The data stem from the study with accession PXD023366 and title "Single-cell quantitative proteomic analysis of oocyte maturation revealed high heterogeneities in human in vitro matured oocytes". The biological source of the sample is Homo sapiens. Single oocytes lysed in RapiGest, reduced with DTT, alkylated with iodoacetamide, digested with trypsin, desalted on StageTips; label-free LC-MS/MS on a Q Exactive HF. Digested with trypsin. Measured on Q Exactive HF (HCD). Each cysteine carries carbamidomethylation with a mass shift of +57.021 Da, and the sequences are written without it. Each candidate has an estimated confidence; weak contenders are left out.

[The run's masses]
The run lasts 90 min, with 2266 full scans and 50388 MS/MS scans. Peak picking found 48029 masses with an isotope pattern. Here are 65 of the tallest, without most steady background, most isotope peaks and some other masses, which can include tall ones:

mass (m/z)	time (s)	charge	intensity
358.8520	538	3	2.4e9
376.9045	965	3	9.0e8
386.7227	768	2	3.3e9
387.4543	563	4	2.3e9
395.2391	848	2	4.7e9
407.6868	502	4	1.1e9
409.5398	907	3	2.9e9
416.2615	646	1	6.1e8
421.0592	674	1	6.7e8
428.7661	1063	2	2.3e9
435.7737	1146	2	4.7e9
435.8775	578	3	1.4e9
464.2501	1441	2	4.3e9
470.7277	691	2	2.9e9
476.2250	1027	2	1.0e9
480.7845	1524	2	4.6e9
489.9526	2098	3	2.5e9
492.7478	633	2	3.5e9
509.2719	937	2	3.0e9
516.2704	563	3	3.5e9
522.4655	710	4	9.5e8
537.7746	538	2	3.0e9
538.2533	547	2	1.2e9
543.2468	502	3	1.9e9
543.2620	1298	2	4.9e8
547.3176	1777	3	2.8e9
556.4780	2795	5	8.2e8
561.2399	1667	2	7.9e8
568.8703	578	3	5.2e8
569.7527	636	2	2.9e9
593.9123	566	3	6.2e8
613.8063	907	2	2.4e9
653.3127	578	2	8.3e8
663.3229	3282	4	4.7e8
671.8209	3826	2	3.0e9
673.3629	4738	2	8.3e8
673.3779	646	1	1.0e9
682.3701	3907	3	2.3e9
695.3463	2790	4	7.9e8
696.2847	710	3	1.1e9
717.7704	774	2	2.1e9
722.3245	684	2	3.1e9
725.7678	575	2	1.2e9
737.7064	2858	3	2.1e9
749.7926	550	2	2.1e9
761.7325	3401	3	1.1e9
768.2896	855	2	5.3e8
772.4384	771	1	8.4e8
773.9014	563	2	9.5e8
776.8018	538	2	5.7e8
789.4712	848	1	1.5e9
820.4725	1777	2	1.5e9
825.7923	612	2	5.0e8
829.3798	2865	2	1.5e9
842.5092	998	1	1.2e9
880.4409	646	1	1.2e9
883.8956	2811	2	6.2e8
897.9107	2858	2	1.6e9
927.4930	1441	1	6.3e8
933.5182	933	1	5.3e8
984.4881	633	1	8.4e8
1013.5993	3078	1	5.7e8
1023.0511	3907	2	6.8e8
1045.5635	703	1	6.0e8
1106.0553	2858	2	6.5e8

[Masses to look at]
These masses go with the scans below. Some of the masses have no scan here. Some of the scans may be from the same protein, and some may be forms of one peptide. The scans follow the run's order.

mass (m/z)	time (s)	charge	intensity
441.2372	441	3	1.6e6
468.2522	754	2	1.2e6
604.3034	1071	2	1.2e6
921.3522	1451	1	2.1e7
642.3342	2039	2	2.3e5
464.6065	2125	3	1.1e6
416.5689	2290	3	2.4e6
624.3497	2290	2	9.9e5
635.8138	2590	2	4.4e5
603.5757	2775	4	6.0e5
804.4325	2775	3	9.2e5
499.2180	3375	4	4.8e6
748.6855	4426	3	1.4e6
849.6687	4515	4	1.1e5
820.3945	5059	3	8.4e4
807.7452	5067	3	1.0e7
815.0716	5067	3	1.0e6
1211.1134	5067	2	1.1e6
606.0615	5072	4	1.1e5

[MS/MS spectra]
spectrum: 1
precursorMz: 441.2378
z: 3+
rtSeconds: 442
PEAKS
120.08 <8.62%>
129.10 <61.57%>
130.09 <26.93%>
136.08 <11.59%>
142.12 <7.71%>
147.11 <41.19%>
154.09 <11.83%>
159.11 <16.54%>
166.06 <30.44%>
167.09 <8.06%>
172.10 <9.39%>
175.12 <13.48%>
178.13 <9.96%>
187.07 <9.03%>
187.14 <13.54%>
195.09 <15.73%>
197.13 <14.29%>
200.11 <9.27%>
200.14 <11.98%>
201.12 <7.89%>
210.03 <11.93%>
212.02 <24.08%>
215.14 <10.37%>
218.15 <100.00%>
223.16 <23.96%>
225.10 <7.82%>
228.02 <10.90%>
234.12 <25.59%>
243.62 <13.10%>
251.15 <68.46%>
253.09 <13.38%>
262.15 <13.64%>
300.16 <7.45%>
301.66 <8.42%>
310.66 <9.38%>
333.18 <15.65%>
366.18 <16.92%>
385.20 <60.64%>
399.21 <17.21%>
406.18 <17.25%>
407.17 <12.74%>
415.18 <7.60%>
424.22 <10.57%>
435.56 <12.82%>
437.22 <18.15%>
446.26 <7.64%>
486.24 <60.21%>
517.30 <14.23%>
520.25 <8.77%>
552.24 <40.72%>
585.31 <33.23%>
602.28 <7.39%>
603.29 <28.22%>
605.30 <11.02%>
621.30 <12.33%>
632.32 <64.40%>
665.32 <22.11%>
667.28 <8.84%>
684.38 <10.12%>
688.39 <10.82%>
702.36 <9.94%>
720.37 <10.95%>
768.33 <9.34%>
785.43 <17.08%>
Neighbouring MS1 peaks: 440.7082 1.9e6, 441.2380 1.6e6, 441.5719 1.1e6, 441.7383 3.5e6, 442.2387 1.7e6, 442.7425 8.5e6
Suggested sequence: QGTHITVVSHSR, 0.99
Fragment annotation:
486.24  y4
585.31  y5
406.18  b4-18
399.21  y3
785.43  y7
262.15  y2
175.12  y1
243.62  y4^2
435.56  parent-17^3
407.17  b4-17
621.30  b6-17
720.37  b7-17
684.38  y6
310.66  b6-18^2
200.11  y3^2
520.25  b5-17

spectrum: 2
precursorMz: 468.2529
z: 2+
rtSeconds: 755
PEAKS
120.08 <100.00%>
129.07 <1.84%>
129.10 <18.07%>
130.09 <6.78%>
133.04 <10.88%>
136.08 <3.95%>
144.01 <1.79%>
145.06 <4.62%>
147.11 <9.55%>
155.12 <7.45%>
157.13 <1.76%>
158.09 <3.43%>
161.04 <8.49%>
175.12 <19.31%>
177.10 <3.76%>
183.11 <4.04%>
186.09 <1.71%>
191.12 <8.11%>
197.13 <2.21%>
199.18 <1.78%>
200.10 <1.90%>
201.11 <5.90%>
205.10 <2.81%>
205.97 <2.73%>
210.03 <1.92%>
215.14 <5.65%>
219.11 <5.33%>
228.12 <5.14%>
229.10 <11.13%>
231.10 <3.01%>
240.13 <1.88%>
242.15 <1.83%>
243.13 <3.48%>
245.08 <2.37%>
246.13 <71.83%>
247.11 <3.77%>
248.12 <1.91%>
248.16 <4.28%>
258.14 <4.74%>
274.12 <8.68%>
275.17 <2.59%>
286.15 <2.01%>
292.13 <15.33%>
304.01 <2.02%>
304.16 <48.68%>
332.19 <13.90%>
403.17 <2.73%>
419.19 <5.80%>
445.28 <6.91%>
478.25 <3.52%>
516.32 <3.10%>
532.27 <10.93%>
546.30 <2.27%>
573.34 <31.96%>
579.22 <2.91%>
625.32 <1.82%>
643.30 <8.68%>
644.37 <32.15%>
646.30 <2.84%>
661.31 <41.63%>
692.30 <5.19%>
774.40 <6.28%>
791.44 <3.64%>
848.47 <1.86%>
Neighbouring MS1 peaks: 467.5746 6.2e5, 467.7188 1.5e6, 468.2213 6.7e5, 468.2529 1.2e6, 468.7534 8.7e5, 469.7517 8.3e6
Suggested sequence: SGFAGAIGQK, 0.99
Fragment annotation:
120.08  imm. F
644.37  y7
573.34  y6
129.10  y1-18
292.13  b3
332.19  y3
147.11  y1
274.12  b3-18
191.12  int FA-28
445.28  y4
130.09  y1-17
219.11  int FA
258.14  y2-17
145.06  b2
177.10  int GF-28
791.44  y8
158.09  int GQ-28
516.32  y5
205.10  int GF
275.17  y2
200.10  int AGA
848.47  y9
129.07  int AG
242.15  int GAI
186.09  int GQ

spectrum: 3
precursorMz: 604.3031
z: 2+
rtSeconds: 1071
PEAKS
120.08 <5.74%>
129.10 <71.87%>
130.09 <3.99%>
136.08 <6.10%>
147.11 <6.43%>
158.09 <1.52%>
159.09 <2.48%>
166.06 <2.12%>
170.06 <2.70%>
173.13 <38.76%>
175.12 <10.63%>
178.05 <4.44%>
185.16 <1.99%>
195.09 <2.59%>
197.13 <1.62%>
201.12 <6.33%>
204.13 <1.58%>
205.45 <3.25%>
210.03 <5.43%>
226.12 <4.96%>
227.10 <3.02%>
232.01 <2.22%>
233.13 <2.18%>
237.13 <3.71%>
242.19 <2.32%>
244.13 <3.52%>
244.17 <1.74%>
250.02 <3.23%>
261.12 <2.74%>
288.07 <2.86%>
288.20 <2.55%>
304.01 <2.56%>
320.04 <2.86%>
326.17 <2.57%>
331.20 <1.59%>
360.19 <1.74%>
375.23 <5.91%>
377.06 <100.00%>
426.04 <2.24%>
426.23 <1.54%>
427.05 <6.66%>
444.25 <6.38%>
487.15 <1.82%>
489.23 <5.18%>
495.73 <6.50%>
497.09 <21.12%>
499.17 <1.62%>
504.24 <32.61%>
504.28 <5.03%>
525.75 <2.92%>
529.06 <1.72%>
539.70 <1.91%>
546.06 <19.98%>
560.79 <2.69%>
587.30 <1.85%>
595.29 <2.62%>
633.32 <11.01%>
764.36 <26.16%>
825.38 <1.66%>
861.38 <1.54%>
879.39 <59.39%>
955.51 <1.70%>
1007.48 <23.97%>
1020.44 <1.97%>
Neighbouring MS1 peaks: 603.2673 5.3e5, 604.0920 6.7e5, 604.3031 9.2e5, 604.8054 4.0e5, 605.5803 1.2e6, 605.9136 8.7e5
Suggested sequence: SLKDMEESIR, 0.99
Fragment annotation:
879.39  y7
173.13  a2
504.24  y8^2
764.36  y6
1007.48  y8
633.32  y5
175.12  y1
495.73  y8-17^2
444.25  b4
201.12  b2
375.23  y3
504.28  y4
244.13  int KD
560.79  y9^2
595.29  parent-18^2
288.20  y2
242.19  int LK
426.23  b4-18
861.38  y7-18
158.09  y1-17

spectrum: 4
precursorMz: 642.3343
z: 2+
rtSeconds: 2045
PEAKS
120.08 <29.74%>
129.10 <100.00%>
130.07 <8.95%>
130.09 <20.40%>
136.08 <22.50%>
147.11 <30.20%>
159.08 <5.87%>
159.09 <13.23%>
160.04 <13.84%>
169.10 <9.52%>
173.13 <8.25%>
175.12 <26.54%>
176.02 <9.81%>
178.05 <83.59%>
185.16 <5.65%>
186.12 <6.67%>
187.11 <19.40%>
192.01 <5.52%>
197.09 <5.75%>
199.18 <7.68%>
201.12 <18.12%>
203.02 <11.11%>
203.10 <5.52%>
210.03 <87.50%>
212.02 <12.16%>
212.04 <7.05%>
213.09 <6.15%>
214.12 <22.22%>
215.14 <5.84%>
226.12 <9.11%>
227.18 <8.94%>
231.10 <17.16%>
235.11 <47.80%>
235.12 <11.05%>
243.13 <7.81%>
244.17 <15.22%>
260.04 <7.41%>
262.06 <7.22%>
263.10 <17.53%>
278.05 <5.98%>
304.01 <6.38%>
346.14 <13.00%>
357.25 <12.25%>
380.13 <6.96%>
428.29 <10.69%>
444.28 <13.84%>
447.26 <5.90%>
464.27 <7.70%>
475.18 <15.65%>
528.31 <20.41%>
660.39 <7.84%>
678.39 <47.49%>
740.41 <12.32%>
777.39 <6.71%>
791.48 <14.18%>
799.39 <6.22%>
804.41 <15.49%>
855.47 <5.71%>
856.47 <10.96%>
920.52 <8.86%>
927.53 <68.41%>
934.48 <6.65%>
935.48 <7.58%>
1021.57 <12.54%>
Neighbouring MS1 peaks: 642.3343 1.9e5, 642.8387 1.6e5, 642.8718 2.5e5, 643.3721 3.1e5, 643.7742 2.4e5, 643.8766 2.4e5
Suggested sequence: DFTELPHSPLK, 0.99
Fragment annotation:
129.10  y1-18
235.11  a2
678.39  y6
147.11  y1
120.08  imm. F
130.09  y1-17
263.10  b2
475.18  b4-18
791.48  y7
444.28  y4
346.14  b3-18
1021.57  y9
357.25  y3
920.52  y8
660.39  y6-18

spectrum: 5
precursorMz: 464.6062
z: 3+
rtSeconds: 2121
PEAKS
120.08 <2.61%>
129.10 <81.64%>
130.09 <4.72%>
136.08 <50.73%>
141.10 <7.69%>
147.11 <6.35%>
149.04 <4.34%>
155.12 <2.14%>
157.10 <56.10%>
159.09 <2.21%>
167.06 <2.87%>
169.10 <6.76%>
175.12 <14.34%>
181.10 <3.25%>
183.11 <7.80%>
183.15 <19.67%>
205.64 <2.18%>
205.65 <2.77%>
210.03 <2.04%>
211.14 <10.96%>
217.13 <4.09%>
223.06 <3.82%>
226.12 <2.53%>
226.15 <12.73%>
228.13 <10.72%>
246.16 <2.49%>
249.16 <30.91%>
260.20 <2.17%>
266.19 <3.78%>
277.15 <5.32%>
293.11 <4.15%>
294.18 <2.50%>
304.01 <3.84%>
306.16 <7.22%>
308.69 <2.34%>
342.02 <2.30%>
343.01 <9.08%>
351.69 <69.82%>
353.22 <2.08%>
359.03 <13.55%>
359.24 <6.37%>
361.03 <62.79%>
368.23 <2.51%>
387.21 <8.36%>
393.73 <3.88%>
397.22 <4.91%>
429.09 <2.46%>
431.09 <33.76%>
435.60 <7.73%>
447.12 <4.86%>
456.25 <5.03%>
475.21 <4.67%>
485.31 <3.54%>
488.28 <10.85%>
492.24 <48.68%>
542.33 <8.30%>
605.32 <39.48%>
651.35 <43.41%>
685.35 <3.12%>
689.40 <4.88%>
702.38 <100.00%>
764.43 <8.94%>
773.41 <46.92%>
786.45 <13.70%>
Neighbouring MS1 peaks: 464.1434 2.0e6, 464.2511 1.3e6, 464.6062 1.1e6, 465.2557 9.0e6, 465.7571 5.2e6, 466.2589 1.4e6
Suggested sequence: unknown

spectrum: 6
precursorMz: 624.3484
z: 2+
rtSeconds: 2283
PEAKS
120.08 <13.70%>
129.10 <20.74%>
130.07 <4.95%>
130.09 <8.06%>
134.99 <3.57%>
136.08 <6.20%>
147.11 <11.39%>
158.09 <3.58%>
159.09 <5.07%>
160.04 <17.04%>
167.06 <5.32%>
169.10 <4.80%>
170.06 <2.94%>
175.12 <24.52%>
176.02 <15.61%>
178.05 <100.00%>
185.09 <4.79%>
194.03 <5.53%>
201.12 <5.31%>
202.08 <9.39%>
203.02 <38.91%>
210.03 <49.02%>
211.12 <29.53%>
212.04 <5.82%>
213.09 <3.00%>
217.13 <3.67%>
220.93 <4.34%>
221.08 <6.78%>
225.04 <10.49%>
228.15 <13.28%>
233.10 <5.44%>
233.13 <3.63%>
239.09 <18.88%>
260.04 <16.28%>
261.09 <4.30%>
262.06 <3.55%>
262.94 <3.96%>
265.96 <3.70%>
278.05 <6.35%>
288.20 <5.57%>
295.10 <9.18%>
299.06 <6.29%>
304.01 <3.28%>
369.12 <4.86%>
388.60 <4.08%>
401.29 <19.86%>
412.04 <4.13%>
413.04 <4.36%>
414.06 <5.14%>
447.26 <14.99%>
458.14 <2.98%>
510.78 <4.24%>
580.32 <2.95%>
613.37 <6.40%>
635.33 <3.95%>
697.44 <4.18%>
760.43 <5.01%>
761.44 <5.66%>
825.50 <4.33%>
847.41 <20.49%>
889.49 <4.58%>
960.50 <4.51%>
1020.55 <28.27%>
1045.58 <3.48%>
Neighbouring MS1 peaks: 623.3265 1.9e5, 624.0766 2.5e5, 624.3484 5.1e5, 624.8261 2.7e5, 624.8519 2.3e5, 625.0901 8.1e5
Suggested sequence: ARPYFPDLLR, 0.99
Fragment annotation:
211.12  b2-17
1020.55  y8
175.12  y1
847.41  b7
401.29  y3
120.08  imm. F
228.15  b2
613.37  y5
136.08  imm. Y
288.20  y2
760.43  y6
960.50  b8
510.78  y8^2
635.33  b5
158.09  y1-17
580.32  y9-17^2

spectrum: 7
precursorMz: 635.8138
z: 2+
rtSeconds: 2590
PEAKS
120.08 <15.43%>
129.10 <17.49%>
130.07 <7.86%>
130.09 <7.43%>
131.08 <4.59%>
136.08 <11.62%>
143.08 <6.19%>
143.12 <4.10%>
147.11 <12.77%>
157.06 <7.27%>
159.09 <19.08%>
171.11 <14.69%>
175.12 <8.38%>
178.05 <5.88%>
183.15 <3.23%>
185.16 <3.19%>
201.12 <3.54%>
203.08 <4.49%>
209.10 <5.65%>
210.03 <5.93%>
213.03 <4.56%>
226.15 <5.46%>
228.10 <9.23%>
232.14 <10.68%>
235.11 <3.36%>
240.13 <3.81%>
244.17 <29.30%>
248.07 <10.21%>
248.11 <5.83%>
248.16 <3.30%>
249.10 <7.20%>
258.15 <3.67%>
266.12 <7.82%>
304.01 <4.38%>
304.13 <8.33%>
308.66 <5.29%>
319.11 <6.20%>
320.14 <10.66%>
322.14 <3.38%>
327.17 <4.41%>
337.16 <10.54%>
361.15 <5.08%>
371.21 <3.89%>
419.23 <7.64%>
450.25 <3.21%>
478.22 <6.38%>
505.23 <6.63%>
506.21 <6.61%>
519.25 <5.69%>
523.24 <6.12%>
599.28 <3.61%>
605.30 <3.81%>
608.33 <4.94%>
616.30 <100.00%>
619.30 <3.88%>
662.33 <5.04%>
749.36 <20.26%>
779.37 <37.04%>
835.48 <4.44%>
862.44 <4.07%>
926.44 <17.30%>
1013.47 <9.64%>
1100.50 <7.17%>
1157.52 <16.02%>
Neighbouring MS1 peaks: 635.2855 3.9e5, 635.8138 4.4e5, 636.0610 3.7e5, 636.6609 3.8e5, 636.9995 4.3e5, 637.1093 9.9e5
Suggested sequence: IGSSFYPSAEGR, 0.90
Fragment annotation:
616.30  y6
779.37  y7
926.44  y8
1157.52  y11
120.08  imm. F
171.11  b2
136.08  imm. Y
232.14  y2
1013.47  y9
175.12  y1
304.13  int SSF-18
1100.50  y10
519.25  y5
308.66  y6^2
327.17  b4-18
143.12  a2
240.13  b3-18
258.15  b3
599.28  y6-17
322.14  int SSF
235.11  int SF

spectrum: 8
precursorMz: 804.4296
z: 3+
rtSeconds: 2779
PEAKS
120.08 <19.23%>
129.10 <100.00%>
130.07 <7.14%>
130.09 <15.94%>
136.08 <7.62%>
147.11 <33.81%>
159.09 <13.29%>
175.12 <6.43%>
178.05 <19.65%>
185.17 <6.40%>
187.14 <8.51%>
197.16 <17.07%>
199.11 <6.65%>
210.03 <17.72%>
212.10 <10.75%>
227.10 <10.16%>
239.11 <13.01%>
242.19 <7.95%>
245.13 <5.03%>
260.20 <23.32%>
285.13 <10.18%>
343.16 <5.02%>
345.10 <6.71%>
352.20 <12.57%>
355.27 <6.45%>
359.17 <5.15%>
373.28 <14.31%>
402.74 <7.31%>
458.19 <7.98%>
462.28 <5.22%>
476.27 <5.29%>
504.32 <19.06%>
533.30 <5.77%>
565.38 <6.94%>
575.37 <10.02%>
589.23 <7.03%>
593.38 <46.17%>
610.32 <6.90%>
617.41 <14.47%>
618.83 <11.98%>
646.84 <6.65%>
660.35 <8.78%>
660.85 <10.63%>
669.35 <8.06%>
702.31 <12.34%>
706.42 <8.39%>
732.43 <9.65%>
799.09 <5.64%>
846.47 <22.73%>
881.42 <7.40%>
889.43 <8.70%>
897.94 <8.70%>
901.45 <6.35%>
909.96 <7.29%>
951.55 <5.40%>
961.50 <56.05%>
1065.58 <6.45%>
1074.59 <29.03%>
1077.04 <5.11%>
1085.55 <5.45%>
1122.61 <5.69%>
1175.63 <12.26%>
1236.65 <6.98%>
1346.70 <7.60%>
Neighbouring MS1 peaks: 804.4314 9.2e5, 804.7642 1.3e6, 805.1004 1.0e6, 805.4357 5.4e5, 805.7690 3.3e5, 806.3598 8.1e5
Suggested sequence: KIITHPNFNGNTLDNDIMLIK, 0.99
Fragment annotation:
129.10  y1-18
961.50  y8
593.38  b5
147.11  y1
1074.59  y9
260.20  y2
846.47  y7
120.08  imm. F
504.32  y4
130.09  y1-17
617.41  y5
373.28  y3
239.11  int TH
352.20  int ITH
1175.63  y10
618.83  b11^2
212.10  int PN
660.85  b12-17^2
575.37  b5-18
732.43  y6
660.35  b12-18^2
889.43  b16-17^2
897.94  b16^2
187.14  y3^2
669.35  b12^2
458.19  int LDND
242.19  b2
1346.70  y12
402.74  b7^2
909.96  y16^2
1236.65  b11
565.38  a5
610.32  b11-17^2
345.10  int DND
355.27  b3
1065.58  b9
901.45  y16-17^2
533.30  b9^2
1122.61  b10
1085.55  y19^2
951.55  b8
476.27  b8^2
359.17  int PNF
1077.04  y19-17^2
245.13  int IM
343.16  int LDN

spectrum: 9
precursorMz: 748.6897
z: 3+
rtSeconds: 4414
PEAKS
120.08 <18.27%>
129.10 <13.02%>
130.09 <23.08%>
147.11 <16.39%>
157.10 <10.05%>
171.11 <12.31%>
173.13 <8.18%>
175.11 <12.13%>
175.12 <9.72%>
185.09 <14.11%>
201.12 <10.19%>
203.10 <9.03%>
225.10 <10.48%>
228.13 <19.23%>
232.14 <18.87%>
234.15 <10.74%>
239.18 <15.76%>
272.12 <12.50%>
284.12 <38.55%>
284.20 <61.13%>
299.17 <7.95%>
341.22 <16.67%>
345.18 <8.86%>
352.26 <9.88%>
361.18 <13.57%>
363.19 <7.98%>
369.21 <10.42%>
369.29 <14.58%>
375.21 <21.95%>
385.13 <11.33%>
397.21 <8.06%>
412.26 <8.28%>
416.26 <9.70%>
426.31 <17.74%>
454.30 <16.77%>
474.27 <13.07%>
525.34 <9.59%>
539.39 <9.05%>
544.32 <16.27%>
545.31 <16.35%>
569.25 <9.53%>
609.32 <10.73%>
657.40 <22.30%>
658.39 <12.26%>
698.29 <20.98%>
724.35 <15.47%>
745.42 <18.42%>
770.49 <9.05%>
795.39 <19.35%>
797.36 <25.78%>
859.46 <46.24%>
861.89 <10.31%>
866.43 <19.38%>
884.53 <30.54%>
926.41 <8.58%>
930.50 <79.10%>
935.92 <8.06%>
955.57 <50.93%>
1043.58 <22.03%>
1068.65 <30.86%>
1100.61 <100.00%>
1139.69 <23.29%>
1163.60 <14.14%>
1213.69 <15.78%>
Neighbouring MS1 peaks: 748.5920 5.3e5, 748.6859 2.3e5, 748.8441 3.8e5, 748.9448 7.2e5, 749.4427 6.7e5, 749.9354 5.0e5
Suggested sequence: unidentified

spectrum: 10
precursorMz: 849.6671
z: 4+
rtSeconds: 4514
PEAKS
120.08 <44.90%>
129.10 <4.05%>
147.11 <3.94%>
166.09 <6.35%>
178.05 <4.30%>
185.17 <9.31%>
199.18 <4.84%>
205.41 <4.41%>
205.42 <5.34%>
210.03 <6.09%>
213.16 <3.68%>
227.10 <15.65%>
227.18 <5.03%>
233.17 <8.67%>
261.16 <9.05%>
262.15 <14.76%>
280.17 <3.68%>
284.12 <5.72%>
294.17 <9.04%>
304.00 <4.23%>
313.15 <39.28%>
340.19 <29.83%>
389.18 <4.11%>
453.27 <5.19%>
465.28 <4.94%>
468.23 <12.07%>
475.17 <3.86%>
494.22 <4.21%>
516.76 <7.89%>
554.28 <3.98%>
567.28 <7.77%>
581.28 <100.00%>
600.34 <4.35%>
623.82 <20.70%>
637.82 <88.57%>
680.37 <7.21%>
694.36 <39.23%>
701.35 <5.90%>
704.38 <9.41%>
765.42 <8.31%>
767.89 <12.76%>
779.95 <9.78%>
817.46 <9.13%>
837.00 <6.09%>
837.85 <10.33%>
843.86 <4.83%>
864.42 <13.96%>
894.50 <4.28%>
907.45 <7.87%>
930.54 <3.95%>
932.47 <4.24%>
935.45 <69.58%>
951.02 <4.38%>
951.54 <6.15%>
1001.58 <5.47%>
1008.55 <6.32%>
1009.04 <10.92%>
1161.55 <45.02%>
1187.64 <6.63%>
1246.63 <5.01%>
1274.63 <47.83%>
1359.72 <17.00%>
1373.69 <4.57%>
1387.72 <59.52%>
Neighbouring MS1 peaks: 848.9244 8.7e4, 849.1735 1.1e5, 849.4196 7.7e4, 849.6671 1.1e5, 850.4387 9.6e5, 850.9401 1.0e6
Suggested sequence: unidentified

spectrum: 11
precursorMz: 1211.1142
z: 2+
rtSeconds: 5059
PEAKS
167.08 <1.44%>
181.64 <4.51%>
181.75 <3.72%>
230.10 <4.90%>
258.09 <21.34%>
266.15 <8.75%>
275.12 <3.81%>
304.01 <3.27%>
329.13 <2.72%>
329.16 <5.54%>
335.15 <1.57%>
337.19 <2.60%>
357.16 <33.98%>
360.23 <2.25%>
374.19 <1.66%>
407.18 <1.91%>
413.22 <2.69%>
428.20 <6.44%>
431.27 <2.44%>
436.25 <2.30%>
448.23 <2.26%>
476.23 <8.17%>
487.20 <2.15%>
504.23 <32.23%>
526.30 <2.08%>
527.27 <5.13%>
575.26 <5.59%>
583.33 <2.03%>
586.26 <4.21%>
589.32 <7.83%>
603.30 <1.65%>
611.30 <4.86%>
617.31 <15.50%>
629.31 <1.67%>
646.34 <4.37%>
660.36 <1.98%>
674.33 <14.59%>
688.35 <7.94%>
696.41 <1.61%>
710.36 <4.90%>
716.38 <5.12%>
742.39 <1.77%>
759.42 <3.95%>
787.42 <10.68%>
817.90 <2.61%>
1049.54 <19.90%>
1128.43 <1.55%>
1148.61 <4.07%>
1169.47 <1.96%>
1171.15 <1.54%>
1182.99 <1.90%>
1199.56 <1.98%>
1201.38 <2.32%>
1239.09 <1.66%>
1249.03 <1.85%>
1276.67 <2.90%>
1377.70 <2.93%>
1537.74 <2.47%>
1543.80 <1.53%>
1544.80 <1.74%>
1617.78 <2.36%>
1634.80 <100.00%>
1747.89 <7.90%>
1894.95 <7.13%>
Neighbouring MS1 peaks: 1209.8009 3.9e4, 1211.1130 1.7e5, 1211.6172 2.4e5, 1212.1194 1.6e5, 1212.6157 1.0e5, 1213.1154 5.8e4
Suggested sequence: VAPCVFIPCTQVPLEVYLCR, 0.99
Fragment annotation:
1634.80  y13
357.16  int PCV
504.23  int PCVF
258.09  int PC
1049.54  y8
617.31  int PCVFI
674.33  b6
787.42  b7
1747.89  y14
1894.95  y15
428.20  b4
527.27  b5
230.10  int PC-28
710.36  y5
611.30  y4
646.34  a6
586.26  int PCTQV
1148.61  y9
759.42  a7
1276.67  y10
329.13  int APC
817.90  y13^2
1537.74  y12
1617.78  y13-17
448.23  y3
360.23  int VFI
487.20  int PCTQ
407.18  int CVF
335.15  y2

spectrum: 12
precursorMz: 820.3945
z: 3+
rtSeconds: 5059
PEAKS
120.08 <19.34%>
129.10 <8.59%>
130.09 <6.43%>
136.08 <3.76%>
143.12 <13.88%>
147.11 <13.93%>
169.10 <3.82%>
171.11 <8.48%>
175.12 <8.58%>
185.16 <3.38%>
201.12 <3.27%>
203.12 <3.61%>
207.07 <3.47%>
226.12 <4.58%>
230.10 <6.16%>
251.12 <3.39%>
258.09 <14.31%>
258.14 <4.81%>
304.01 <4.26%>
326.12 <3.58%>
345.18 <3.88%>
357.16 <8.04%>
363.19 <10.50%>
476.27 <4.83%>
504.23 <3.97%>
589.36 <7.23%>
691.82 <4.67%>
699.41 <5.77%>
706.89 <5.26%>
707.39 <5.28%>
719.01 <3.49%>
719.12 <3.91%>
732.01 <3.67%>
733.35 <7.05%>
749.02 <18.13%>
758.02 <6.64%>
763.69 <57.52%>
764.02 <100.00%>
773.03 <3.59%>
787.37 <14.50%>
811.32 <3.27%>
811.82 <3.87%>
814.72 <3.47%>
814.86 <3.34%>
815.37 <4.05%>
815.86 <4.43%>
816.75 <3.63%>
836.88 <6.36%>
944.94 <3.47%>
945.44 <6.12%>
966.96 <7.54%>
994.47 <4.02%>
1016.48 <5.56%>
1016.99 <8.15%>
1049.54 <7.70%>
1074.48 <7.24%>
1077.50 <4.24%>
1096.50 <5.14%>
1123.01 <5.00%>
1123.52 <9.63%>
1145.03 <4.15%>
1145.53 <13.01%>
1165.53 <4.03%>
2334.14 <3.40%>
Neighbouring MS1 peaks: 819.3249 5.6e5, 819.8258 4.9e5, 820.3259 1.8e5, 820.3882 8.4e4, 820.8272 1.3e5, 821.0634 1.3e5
Suggested sequence: VAPCVFIPCTQVPLEVYLCR with a calcium ion in place of two protons (+37.947 Da) (unlocalised), 0.40; alternatively something else, 0.60
Fragment annotation:
764.02  y18^3 M+1
763.69  y18^3
120.08  imm. F
787.37  y19^3
143.12  a2
1145.53  b10
175.12  y1
171.11  b2
1016.99  y16^2 M+1
966.96  y15^2
836.88  y13^2
1016.48  y16^2
1096.50  y17^2
1145.03  y18^2
136.08  imm. Y
814.72  parent-17^3

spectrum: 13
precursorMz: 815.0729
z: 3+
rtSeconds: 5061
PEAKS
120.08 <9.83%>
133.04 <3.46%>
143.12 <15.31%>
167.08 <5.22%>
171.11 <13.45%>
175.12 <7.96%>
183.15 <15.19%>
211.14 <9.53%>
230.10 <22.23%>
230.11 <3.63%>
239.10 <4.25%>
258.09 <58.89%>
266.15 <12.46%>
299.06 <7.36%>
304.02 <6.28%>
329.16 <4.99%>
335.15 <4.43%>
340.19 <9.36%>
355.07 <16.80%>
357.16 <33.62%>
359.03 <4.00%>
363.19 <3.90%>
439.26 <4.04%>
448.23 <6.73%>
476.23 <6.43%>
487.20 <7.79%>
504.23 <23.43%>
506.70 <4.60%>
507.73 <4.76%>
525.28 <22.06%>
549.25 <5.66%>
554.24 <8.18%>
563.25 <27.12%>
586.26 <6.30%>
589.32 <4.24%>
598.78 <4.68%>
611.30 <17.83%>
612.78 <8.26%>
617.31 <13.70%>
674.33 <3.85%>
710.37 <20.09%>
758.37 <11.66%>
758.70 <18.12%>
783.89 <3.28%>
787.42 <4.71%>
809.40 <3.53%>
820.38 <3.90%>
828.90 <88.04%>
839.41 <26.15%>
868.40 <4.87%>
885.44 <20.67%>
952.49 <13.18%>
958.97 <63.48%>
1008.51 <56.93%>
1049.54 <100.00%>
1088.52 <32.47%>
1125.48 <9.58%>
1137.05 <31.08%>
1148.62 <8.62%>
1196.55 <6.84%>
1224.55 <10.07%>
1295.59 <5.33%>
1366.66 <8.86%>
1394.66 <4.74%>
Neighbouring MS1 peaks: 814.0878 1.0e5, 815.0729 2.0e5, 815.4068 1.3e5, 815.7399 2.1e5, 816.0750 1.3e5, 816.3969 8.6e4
Suggested sequence: unknown

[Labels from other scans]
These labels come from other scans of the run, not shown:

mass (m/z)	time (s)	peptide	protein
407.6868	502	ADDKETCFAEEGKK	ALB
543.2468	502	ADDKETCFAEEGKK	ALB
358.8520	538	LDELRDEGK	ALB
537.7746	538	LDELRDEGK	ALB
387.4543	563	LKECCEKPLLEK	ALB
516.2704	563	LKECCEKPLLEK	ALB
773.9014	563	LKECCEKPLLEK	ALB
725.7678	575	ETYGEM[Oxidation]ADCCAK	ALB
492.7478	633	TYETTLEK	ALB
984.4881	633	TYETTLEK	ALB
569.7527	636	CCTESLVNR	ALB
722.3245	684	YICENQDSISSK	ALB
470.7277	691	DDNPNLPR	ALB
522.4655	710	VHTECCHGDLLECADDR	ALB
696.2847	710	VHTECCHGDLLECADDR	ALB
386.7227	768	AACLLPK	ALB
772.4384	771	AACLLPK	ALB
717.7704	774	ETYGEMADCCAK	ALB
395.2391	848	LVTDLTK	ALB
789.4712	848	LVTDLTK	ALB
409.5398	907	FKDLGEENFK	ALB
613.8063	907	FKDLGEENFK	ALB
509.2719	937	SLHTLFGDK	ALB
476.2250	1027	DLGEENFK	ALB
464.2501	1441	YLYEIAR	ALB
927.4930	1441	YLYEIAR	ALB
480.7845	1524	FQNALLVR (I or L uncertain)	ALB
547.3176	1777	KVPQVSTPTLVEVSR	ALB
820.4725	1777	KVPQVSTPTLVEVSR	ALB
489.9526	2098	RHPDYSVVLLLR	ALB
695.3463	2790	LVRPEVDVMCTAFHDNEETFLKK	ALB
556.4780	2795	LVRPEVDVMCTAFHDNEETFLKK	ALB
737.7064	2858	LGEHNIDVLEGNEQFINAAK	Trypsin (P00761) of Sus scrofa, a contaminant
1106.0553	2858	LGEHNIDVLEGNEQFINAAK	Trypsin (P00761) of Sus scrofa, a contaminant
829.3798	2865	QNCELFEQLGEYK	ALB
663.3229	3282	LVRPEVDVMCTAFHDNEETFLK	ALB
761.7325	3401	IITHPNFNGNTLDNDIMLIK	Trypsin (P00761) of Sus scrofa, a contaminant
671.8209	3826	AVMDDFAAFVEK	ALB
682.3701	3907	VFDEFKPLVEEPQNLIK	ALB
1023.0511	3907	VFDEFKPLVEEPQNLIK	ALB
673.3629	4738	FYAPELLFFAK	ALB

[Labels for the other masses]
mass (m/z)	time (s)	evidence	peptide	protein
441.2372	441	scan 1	QGTHITVVSHSR	PDHB
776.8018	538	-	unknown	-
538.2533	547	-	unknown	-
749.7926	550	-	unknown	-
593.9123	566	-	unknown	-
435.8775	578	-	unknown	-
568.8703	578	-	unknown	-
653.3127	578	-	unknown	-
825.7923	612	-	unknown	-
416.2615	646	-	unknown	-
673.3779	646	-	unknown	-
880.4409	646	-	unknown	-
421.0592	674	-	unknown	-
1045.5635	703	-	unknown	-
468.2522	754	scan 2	SGFAGAIGQK	HSD17B4
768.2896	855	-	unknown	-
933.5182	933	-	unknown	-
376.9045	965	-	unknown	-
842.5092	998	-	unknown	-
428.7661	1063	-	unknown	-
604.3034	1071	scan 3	SLKDMEESIR	PRKCSH
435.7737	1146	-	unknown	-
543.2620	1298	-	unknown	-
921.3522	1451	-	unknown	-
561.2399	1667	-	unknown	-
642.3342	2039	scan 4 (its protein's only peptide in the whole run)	DFTELPHSPLK	WDSUB1 (rests on one peptide)
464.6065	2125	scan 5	unknown	-
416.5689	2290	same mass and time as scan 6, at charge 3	ARPYFPDLLR	PADI6
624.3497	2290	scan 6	ARPYFPDLLR	PADI6
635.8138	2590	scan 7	IGSSFYPSAEGR	PADI6
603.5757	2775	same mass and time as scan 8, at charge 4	KIITHPNFNGNTLDNDIMLIK	Trypsin (P00761) of Sus scrofa, a contaminant
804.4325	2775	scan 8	KIITHPNFNGNTLDNDIMLIK	Trypsin (P00761) of Sus scrofa, a contaminant
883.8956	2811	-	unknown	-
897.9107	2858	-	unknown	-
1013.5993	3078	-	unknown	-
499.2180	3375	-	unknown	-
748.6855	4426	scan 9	unknown	-
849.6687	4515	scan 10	unknown	-
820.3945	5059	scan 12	VAPCVFIPCTQVPLEVYLCR with a calcium ion in place of two protons (+37.947 Da); the site is not settled (only a guess)	PADI6, if the peptide is right
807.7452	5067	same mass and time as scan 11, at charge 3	VAPCVFIPCTQVPLEVYLCR	PADI6
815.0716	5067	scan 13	unknown	-
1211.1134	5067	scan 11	VAPCVFIPCTQVPLEVYLCR	PADI6
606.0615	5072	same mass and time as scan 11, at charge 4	VAPCVFIPCTQVPLEVYLCR	PADI6

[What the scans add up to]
- Scans 6, 7 and 11: 3 peptides of Inactive protein-arginine deiminase type-6 (PADI6, Q6TGC4). These scans cover residues 302-321, 439-450 and 610-619 of its 694 residues. Scan 12 may belong here too.